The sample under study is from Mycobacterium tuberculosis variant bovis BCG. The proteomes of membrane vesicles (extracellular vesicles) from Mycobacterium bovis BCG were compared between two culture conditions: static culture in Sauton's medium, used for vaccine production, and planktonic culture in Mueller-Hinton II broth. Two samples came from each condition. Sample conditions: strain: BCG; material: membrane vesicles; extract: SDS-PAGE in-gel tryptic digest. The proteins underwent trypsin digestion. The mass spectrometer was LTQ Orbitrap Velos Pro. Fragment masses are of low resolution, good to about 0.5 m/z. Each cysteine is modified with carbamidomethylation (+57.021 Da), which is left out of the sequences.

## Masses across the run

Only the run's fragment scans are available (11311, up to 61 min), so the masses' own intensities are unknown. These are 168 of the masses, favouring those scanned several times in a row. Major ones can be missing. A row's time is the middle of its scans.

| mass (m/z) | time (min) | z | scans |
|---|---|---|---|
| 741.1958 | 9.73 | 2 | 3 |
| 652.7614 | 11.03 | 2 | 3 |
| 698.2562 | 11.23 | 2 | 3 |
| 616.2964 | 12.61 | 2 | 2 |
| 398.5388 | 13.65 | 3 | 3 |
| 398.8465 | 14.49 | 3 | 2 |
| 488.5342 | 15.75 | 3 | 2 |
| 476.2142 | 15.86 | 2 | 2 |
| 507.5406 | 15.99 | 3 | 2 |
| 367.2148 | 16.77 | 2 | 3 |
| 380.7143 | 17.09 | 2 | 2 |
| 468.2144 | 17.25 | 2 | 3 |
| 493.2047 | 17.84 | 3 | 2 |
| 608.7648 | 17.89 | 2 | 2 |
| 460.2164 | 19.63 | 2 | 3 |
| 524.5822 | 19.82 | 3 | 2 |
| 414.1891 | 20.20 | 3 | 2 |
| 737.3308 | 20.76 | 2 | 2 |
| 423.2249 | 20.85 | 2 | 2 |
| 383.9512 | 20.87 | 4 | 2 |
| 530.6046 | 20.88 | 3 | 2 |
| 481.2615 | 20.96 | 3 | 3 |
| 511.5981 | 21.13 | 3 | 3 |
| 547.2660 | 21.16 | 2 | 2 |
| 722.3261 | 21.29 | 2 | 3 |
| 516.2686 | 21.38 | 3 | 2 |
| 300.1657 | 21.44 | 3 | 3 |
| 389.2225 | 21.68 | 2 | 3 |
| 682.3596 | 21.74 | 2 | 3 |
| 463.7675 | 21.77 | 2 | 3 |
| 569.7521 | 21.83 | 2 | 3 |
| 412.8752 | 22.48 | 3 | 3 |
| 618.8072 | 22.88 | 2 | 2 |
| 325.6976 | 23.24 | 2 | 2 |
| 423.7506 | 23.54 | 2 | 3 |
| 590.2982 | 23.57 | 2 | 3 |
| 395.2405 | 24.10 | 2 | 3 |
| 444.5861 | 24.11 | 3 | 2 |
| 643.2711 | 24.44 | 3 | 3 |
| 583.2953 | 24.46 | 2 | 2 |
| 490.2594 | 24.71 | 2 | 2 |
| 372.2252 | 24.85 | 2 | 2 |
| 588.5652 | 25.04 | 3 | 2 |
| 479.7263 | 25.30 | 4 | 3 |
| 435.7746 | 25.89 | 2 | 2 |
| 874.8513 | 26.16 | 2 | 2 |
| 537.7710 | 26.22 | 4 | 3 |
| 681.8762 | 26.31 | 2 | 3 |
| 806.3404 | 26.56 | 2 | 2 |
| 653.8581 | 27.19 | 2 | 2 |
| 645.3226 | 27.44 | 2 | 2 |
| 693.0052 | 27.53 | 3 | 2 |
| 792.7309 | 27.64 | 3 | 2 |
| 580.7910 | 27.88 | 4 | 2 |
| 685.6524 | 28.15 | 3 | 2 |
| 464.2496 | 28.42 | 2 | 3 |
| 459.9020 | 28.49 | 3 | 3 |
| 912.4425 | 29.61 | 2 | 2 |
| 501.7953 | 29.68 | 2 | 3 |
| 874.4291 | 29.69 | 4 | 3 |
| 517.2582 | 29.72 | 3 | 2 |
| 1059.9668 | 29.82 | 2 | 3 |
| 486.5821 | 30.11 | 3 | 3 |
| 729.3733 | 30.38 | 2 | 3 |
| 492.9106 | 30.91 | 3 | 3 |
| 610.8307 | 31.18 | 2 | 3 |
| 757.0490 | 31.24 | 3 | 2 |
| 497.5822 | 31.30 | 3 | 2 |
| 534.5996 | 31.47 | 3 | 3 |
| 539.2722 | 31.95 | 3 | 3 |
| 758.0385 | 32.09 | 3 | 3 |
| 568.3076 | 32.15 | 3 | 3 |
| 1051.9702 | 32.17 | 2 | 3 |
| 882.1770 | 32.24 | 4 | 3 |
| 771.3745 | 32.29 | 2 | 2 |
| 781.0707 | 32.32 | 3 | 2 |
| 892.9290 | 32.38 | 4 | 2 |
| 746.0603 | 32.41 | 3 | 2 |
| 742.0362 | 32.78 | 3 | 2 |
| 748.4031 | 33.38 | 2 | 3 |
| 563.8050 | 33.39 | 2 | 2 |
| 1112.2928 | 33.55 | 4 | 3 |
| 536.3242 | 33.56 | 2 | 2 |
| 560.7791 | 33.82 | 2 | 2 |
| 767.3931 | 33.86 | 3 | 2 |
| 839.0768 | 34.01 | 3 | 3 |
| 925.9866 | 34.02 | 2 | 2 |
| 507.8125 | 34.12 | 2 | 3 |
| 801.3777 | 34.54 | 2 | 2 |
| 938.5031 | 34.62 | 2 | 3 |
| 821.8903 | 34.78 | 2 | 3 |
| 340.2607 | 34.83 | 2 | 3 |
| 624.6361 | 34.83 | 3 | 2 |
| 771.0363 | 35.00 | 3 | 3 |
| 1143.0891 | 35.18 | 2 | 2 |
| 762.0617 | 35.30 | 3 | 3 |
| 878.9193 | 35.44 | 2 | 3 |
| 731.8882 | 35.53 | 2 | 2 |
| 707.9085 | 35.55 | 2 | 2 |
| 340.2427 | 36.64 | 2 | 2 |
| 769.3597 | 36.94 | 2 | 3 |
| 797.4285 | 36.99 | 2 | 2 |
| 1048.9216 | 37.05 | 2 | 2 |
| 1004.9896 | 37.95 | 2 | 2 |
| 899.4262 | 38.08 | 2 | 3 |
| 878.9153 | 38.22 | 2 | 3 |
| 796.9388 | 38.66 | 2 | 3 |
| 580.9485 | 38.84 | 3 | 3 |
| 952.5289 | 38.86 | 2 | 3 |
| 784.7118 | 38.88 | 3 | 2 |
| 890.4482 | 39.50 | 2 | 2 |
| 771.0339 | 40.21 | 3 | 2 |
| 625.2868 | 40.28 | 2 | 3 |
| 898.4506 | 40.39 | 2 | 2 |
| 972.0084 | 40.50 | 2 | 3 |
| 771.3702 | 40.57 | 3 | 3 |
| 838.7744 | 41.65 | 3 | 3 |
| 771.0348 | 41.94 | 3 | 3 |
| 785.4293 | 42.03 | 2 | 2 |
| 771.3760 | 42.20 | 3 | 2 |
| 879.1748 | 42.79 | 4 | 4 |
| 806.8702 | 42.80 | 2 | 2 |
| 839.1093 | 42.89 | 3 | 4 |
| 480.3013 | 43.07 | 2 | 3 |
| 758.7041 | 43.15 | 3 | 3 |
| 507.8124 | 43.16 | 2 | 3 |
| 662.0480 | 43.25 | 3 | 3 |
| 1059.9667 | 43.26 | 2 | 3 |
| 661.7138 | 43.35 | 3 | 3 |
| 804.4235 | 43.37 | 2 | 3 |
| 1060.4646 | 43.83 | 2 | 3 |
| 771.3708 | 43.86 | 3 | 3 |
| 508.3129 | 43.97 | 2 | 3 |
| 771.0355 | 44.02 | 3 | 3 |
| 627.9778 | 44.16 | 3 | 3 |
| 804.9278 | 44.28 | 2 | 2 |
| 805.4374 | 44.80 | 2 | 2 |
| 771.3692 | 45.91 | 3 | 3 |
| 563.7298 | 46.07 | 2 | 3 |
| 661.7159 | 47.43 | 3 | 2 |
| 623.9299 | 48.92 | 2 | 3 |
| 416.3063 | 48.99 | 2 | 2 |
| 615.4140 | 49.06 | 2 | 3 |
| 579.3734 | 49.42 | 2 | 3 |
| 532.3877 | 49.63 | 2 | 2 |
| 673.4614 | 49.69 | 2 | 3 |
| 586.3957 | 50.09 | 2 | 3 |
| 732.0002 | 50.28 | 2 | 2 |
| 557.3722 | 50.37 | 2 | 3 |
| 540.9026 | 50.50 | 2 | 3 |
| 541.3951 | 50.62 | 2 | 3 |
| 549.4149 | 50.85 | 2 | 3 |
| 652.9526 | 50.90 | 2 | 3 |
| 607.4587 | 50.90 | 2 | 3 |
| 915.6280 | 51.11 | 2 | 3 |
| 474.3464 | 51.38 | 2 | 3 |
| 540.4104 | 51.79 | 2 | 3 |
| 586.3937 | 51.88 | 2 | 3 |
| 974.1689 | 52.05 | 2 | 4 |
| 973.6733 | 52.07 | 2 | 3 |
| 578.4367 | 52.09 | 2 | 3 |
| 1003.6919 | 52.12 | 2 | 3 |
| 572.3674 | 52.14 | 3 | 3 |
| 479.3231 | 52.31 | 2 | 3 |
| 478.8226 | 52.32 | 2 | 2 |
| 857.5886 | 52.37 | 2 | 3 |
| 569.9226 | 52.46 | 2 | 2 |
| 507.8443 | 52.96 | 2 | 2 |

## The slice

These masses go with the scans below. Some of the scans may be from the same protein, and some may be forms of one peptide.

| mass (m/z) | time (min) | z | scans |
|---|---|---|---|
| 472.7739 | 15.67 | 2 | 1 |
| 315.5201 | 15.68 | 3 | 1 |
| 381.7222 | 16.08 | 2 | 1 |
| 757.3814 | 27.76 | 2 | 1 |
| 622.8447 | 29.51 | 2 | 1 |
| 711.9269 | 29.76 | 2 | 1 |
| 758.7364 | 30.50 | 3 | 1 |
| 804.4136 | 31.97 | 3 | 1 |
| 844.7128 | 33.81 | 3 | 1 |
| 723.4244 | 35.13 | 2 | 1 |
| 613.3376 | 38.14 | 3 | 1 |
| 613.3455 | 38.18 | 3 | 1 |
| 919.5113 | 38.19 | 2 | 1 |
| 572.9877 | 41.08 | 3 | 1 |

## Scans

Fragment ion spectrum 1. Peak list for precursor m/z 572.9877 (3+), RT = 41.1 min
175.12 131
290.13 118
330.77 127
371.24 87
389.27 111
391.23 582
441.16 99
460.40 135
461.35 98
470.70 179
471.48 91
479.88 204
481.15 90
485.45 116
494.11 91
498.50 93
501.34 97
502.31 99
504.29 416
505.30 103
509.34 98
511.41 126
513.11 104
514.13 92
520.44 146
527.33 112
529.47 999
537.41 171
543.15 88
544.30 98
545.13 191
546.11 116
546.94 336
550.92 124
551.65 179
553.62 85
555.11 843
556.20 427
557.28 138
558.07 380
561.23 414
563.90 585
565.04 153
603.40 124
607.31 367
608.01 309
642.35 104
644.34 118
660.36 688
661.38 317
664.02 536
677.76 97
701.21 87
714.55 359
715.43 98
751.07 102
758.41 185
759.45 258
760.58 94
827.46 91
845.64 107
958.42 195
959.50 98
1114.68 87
Annotation:
m/z 529.47: b11++
m/z 660.36: y6
m/z 391.23: y3
m/z 664.02: b14++
m/z 504.29: y4
m/z 558.07: b12++
m/z 607.31: b13++
m/z 714.55: b15++
m/z 661.38: y6 M+1
m/z 759.45: y7
m/z 479.88: b10++
m/z 758.41: b8
m/z 537.41: y10++
m/z 520.44: b11-H2O++
m/z 460.40: b5
m/z 175.12: y1
m/z 330.77: y6++
m/z 603.40: y5
m/z 644.34: b7
m/z 290.13: y2
m/z 642.35: y6-H2O
m/z 505.30: y4 M+1
m/z 760.58: y7 M+1
m/z 827.46: b9-H2O
m/z 1114.68: b12
Best candidate: TGSLTAINSLVGVLTDR [0.99]
From: Carboxypeptidase Rv3627c (Rv3627c, O06380)

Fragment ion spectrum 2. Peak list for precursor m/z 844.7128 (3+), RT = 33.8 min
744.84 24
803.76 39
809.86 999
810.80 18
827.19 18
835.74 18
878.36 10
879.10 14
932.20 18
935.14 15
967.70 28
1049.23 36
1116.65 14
Annotation: -
Best candidate: not identified

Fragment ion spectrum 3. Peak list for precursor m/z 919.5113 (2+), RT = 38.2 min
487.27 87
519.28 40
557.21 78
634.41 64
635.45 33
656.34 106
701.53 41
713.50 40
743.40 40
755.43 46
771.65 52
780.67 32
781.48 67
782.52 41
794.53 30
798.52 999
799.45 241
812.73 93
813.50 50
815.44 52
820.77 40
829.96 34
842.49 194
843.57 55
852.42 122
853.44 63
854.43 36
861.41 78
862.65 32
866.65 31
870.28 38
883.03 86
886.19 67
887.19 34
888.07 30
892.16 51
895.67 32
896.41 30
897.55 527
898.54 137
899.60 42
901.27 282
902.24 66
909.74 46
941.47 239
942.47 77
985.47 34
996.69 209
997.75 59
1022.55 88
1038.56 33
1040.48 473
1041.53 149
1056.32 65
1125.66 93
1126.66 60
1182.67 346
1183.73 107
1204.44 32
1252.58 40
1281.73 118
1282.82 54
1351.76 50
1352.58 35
Annotation:
m/z 798.52: y7
m/z 897.55: y8
m/z 1040.48: b10
m/z 1182.67: y11
m/z 799.45: y7 M+1
m/z 941.47: b9
m/z 996.69: y9
m/z 842.49: b8
m/z 1041.53: b10 M+1
m/z 898.54: y8 M+1
m/z 1281.73: y12
m/z 1183.73: y11 M+1
m/z 656.34: b6
m/z 1125.66: y10
m/z 1022.55: b10-H2O
m/z 487.27: y4
m/z 557.21: b5
m/z 942.47: b9 M+1
m/z 781.48: y7-NH3
m/z 1126.66: y10 M+1
m/z 997.75: y9 M+1
m/z 843.57: b8 M+1
m/z 1282.82: y12 M+1
m/z 1351.76: b13
m/z 701.53: y6
m/z 782.52: y7-NH3 M+1
m/z 713.50: b7
m/z 1352.58: b13 M+1
Best candidate: VAAWEVGEVVPTIAQLR [0.99]
From: ImmA/IrrE family metallo-endopeptidase (DSJ38_17175, A0AB73YRX8)

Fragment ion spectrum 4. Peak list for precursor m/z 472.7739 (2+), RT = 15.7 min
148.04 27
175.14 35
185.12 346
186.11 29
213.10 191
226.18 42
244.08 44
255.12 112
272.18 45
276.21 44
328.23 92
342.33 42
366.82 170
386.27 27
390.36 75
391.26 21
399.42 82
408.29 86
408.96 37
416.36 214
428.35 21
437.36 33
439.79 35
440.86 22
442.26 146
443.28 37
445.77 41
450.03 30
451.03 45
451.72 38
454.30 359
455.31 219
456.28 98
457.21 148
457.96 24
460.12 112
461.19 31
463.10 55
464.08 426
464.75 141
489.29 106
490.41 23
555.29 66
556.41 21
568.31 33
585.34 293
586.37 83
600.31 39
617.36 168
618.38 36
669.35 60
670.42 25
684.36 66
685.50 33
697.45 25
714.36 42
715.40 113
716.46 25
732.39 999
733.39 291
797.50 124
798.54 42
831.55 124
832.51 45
Annotation:
m/z 732.39: y6
m/z 464.08: precursor-H2O++
m/z 185.12: a2
m/z 733.39: y6 M+1
m/z 416.36: y7++
m/z 213.10: b2
m/z 366.82: y6++
m/z 617.36: y5
m/z 464.75: precursor-NH3++
m/z 831.55: y7
m/z 797.50: b7
m/z 715.40: y6-NH3
m/z 489.29: y4
m/z 328.23: b3
m/z 399.42: b7++
m/z 555.29: b5
m/z 669.35: b6
m/z 832.51: y7 M+1
m/z 276.21: y2
m/z 798.54: b7 M+1
m/z 714.36: y6-H2O
m/z 600.31: y5-NH3
m/z 618.38: y5 M+1
m/z 148.04: y1
m/z 716.46: y6-NH3 M+1
m/z 670.42: b6 M+1
m/z 490.41: y4 M+1
m/z 556.41: b5 M+1
Best candidate: IVDKVNKE [0.99]
From: Serine/threonine-protein kinase PknH (pknH, P9WI71)

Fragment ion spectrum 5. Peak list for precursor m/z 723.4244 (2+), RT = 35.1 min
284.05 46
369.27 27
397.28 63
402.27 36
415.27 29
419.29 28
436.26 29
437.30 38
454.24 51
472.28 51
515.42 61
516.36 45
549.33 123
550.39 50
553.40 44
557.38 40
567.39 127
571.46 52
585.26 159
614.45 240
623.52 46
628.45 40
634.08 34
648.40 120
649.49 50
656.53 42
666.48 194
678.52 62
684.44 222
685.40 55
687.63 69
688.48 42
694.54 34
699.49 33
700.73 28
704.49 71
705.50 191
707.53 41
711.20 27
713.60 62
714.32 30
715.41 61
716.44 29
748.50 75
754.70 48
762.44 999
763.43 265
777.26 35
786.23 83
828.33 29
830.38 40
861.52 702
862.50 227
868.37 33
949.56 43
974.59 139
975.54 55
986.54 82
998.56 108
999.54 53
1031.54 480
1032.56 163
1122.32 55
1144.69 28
Annotation:
m/z 762.44: y6
m/z 861.52: y7
m/z 1031.54: y9
m/z 763.43: y6 M+1
m/z 614.45: y11-H2O++
m/z 862.50: y7 M+1
m/z 684.44: b7
m/z 666.48: b7-H2O
m/z 1032.56: y9 M+1
m/z 585.26: b6
m/z 974.59: y8
m/z 567.39: b6-H2O
m/z 549.33: y4-NH3
m/z 648.40: y5-NH3
m/z 397.28: b4-H2O
m/z 975.54: y8 M+1
m/z 685.40: b7 M+1
m/z 454.24: b5-H2O
m/z 472.28: b5
m/z 550.39: y4-NH3 M+1
m/z 649.49: y5-NH3 M+1
m/z 557.38: a6
m/z 437.30: y3
m/z 415.27: b4
m/z 419.29: y3-H2O
m/z 1144.69: y10
Best candidate: LSTLGIVPVEVYR [0.99]
From: ImmA/IrrE family metallo-endopeptidase (DSJ38_17175, A0AB73YRX8)

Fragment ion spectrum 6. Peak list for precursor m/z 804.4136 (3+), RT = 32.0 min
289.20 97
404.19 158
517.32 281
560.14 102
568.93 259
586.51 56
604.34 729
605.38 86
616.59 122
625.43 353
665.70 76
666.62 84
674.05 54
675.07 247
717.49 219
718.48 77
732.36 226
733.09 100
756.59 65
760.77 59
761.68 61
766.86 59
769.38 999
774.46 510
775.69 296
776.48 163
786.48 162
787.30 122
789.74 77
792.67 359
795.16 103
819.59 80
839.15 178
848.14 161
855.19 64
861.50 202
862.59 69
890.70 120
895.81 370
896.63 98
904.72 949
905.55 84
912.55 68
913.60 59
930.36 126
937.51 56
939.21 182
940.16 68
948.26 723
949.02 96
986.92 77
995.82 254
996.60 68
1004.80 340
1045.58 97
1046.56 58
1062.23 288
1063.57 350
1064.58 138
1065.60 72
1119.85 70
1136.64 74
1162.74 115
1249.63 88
Annotation:
m/z 904.72: b19++
m/z 604.34: y5
m/z 948.26: b20++
m/z 774.46: y7
m/z 625.43: b13++
m/z 1063.57: y10
m/z 1004.80: b21++
m/z 1062.23: b22++
m/z 517.32: y4
m/z 568.93: b12++
m/z 675.07: b14++
m/z 732.36: b15++
m/z 717.49: y6
m/z 861.50: y8
m/z 939.21: b20-H2O++
m/z 839.15: b18-H2O++
m/z 848.14: b18++
m/z 404.19: y3
m/z 1064.58: y10 M+1
m/z 616.59: b13-H2O++
m/z 1162.74: y11
m/z 1045.58: y10-H2O
m/z 289.20: y2
m/z 1249.63: b13
m/z 605.38: y5 M+1
m/z 819.59: b17++
m/z 718.48: y6 M+1
m/z 1136.64: b12
m/z 1065.60: b11
m/z 862.59: y8 M+1
m/z 756.59: y7-H2O
m/z 937.51: b9
m/z 674.05: y13++
Best candidate: LNTAHIDTAGAALVDSSGLSLDNR [0.99]
From: Carboxypeptidase Rv3627c (Rv3627c, O06380)

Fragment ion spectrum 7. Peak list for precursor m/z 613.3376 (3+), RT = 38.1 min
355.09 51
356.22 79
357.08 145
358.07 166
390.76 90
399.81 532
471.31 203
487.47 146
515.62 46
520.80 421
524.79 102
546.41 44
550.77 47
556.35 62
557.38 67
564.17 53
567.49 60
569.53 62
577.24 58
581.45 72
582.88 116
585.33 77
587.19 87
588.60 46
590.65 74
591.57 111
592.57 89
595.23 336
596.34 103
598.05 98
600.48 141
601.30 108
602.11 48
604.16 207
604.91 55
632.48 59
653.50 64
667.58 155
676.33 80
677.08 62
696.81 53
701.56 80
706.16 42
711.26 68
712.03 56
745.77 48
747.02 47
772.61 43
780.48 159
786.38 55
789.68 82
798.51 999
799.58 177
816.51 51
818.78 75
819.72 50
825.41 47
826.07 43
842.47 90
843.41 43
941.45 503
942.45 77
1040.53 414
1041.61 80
The same neutral mass as scan 3, in a different charge state and at about the same time. Recurring here: that scan's b5, b8, b9, b10, y4, y6 and y7.
Annotation:
m/z 798.51: y7
m/z 399.81: y7++
m/z 941.45: b9
m/z 520.80: b10++
m/z 1040.53: b10
m/z 471.31: b9++
m/z 799.58: y7 M+1
m/z 780.48: y7-H2O
m/z 667.58: b13-H2O++
m/z 487.47: y4
m/z 600.48: y5
m/z 582.88: y11-H2O++
m/z 842.47: b8
m/z 701.56: y6
m/z 1041.61: b10 M+1
m/z 942.45: b9 M+1
m/z 557.38: b5
m/z 569.53: b11++
m/z 843.41: b8 M+1
m/z 706.16: y13++
Best candidate: VAAWEVGEVVPTIAQLR [0.90]
From: ImmA/IrrE family metallo-endopeptidase (DSJ38_17175, A0AB73YRX8)

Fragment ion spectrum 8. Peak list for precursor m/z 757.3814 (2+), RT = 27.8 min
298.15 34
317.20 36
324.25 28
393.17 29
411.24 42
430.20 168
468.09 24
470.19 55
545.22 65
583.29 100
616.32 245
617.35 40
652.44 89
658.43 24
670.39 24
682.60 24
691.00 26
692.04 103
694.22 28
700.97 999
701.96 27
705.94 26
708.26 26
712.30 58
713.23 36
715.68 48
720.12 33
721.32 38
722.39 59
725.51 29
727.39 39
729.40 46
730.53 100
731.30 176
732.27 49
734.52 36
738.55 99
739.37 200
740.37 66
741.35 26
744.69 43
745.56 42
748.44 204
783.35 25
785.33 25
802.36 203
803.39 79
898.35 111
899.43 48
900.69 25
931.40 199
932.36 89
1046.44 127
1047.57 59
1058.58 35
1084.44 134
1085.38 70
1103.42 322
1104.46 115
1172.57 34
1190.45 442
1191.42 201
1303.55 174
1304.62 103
Annotation:
m/z 700.97: y14++
m/z 1190.45: y12
m/z 1103.42: y11
m/z 616.32: y6
m/z 748.44: precursor-H2O++
m/z 802.36: y8
m/z 1191.42: y12 M+1
m/z 931.40: y9
m/z 731.30: y7
m/z 1303.55: y13
m/z 430.20: y4
m/z 1084.44: b11
m/z 1046.44: y10
m/z 1104.46: y11 M+1
m/z 898.35: b9
m/z 1304.62: y13 M+1
m/z 583.29: b6
m/z 652.44: y13++
m/z 932.36: y9 M+1
m/z 803.39: y8 M+1
m/z 545.22: y5
m/z 1047.57: y10 M+1
m/z 712.30: b7
m/z 732.27: y7 M+1
m/z 899.43: b9 M+1
m/z 411.24: b4
m/z 617.35: y6 M+1
m/z 317.20: y3
m/z 1172.57: y12-H2O
m/z 393.17: b4-H2O
m/z 324.25: b3
m/z 694.22: b7-H2O
m/z 783.35: b8
m/z 785.33: y8-NH3
m/z 468.09: b5
Best candidate: LPLSGDEADADIAAR [0.99]
From: ImmA/IrrE family metallo-endopeptidase (DSJ38_17175, A0AB73YRX8)

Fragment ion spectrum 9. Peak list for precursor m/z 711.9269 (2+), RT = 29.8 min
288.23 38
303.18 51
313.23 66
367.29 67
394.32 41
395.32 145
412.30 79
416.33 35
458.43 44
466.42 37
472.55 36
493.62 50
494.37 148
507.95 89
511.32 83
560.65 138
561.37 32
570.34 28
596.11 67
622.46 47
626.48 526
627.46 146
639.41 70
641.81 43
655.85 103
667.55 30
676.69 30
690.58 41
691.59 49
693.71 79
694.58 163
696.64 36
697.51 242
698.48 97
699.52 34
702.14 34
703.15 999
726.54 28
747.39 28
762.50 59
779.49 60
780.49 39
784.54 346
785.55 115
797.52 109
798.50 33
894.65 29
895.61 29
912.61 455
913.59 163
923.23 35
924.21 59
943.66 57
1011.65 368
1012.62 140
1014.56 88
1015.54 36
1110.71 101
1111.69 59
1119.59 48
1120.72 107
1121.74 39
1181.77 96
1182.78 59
Annotation:
m/z 703.15: precursor-H2O++
m/z 626.48: y5
m/z 912.61: y8
m/z 1011.65: y9
m/z 784.54: y7
m/z 697.51: y6
m/z 913.59: y8 M+1
m/z 494.37: b5-NH3
m/z 627.46: y5 M+1
m/z 395.32: b4-NH3
m/z 1012.62: y9 M+1
m/z 785.55: y7 M+1
m/z 797.52: b8
m/z 1120.72: b11
m/z 1110.71: y10
m/z 698.48: y6 M+1
m/z 1181.77: y11
m/z 511.32: b5
m/z 412.30: b4
m/z 639.41: b6
m/z 313.23: b3
m/z 779.49: b8-H2O
m/z 1182.78: y11 M+1
m/z 1111.69: y10 M+1
m/z 303.18: y2
m/z 622.46: b6-NH3
m/z 394.32: b4-H2O
m/z 1121.74: b11 M+1
m/z 416.33: y3
m/z 798.50: b8 M+1
m/z 726.54: b7
Best candidate: QLAVVQSAPLIQR [0.99]
From: Carboxypeptidase Rv3627c (Rv3627c, O06380)

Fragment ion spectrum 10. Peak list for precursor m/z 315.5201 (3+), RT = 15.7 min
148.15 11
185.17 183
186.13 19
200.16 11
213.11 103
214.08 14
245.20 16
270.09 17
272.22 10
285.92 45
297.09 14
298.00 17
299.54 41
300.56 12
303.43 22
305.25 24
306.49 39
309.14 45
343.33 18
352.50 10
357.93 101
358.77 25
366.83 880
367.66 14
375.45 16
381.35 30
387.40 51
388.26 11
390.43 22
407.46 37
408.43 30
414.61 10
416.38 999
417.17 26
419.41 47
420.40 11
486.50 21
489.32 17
The same neutral mass as scan 4, at another charge and at about the same time. The peaks in common include that scan's b2, y6++ and y7++.
Annotation:
m/z 416.38: y7++
m/z 366.83: y6++
m/z 185.17: a2
m/z 213.11: b2
m/z 357.93: y6-H2O++
m/z 309.14: y5++
Best candidate: IVDKVNKE [0.99]
From: Serine/threonine-protein kinase PknH (pknH, P9WI71)

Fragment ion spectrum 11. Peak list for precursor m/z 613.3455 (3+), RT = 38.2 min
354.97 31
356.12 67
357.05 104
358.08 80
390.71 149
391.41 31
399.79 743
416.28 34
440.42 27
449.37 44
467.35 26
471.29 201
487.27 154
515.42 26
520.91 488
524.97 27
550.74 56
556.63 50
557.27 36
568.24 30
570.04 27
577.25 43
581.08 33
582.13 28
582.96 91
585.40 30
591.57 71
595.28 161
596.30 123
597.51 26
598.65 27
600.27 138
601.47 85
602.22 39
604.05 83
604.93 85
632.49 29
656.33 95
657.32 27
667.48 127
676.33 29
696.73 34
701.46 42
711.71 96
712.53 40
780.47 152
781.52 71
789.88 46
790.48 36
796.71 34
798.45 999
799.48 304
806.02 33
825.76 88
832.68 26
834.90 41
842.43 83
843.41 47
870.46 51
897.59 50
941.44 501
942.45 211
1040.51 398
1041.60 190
The same neutral mass as scan 3, at another charge and at about the same time. Shared peaks include scan 3's b6, b8, b9, b10, y4, y6, y7 and y8.
Annotation:
m/z 798.45: y7
m/z 399.79: y7++
m/z 941.44: b9
m/z 520.91: b10++
m/z 1040.51: b10
m/z 799.48: y7 M+1
m/z 942.45: b9 M+1
m/z 471.29: b9++
m/z 1041.60: b10 M+1
m/z 487.27: y4
m/z 780.47: y7-H2O
m/z 600.27: y5
m/z 667.48: b13-H2O++
m/z 711.71: b14++
m/z 656.33: b6
m/z 582.96: y11-H2O++
m/z 842.43: b8
m/z 897.59: y8
m/z 843.41: b8 M+1
m/z 449.37: y8++
m/z 701.46: y6
m/z 557.27: b5
m/z 416.28: y3
m/z 676.33: b13++
m/z 657.32: b6 M+1
Best candidate: VAAWEVGEVVPTIAQLR [0.99]
From: ImmA/IrrE family metallo-endopeptidase (DSJ38_17175, A0AB73YRX8)

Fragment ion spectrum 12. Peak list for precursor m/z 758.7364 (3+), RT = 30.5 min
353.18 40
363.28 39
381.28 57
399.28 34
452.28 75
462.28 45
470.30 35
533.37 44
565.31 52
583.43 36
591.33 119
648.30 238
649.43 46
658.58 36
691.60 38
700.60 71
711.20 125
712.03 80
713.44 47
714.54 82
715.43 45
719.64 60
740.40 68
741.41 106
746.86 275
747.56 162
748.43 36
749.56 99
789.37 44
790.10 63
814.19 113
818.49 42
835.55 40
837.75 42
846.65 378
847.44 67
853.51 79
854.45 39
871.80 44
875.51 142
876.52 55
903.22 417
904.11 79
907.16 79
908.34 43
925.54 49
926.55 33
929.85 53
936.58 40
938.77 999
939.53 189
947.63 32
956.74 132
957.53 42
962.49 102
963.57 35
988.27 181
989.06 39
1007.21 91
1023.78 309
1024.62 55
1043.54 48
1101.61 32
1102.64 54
Annotation:
m/z 938.77: y18++
m/z 903.22: y17++
m/z 846.65: y16++
m/z 1023.78: y20++
m/z 648.30: y6
m/z 988.27: y19++
m/z 747.56: y7
m/z 875.51: y9
m/z 956.74: b19++
m/z 711.20: y14++
m/z 814.19: b16++
m/z 962.49: y10
m/z 1007.21: b20++
m/z 853.51: b8
m/z 907.16: b18++
m/z 452.28: b5-H2O
m/z 381.28: b4-H2O
m/z 876.52: y9 M+1
m/z 565.31: b6-H2O
m/z 649.43: y6 M+1
m/z 462.28: y4
m/z 533.37: y5
m/z 818.49: y8
m/z 363.28: y3
m/z 854.45: b8 M+1
m/z 748.43: y7 M+1
m/z 470.30: b5
m/z 963.57: y10 M+1
m/z 399.28: b4
Best candidate: EVAVAINRPQSFSGAVDAVTSR [0.99]
From: Carboxypeptidase Rv3627c (Rv3627c, O06380)

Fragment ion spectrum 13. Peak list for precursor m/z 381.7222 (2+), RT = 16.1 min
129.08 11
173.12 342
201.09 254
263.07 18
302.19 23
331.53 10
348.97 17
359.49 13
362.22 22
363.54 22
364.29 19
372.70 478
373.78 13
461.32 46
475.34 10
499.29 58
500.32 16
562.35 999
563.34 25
Annotation:
m/z 562.35: y5
m/z 372.70: precursor-H2O++
m/z 173.12: a2
m/z 201.09: b2
m/z 461.32: y4
m/z 563.34: y5 M+1
m/z 302.19: b3
m/z 362.22: y3
Best candidate: TVTVTNK [0.98]
From: Serine/threonine-protein kinase PknH (pknH, P9WI71)

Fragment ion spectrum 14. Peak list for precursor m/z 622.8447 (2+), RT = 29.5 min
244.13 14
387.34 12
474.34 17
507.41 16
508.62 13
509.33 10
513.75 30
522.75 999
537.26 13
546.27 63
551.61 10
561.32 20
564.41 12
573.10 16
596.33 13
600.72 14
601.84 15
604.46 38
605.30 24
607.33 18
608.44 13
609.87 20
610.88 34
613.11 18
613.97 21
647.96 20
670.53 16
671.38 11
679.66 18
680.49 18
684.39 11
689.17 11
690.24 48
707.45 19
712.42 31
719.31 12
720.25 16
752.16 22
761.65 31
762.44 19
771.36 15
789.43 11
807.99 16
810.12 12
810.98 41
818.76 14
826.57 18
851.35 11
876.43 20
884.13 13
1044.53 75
Annotation:
m/z 522.75: y10++
m/z 1044.53: y10
m/z 690.24: y6
m/z 513.75: y10-H2O++
m/z 613.97: precursor-H2O++
Best candidate: SIPASVESSVLR [0.99]
From: ImmA/IrrE family metallo-endopeptidase (DSJ38_17175, A0AB73YRX8)

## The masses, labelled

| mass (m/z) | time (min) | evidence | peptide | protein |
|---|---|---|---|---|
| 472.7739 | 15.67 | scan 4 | IVDKVNKE | pknH |
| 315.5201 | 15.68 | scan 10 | IVDKVNKE | pknH |
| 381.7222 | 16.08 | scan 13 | TVTVTNK | pknH |
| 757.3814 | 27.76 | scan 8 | LPLSGDEADADIAAR | ImmA/IrrE family metallo-endopeptidase (A0AB73YRX8) |
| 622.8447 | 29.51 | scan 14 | SIPASVESSVLR | ImmA/IrrE family metallo-endopeptidase (A0AB73YRX8) |
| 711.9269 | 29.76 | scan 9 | QLAVVQSAPLIQR | Rv3627c |
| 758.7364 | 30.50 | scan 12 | EVAVAINRPQSFSGAVDAVTSR | Rv3627c |
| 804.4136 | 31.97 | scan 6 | LNTAHIDTAGAALVDSSGLSLDNR | Rv3627c |
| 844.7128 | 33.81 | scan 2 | unknown | - |
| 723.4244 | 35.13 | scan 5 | LSTLGIVPVEVYR | ImmA/IrrE family metallo-endopeptidase (A0AB73YRX8) |
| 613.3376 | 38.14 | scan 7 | VAAWEVGEVVPTIAQLR | ImmA/IrrE family metallo-endopeptidase (A0AB73YRX8) |
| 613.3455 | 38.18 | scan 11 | VAAWEVGEVVPTIAQLR | ImmA/IrrE family metallo-endopeptidase (A0AB73YRX8) |
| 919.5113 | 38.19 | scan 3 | VAAWEVGEVVPTIAQLR | ImmA/IrrE family metallo-endopeptidase (A0AB73YRX8) |
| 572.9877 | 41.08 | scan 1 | TGSLTAINSLVGVLTDR | Rv3627c |

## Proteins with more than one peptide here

- Scans 1, 6, 9 and 12: 4 peptides of Carboxypeptidase Rv3627c (Rv3627c, O06380). These scans cover residues 275-287, 306-351 and 409-425 of its 461 residues.
- Scans 3, 5, 7, 8, 11 and 14: 4 peptides of ImmA/IrrE family metallo-endopeptidase (DSJ38_17175, A0AB73YRX8). These scans cover residues 19-30, 54-70, 144-158 and 324-336 of its 415 residues.
- Scans 4, 10 and 13: 2 peptides of Serine/threonine-protein kinase PknH (pknH, P9WI71). These scans cover residues 549-555 and 619-626 of its 626 residues.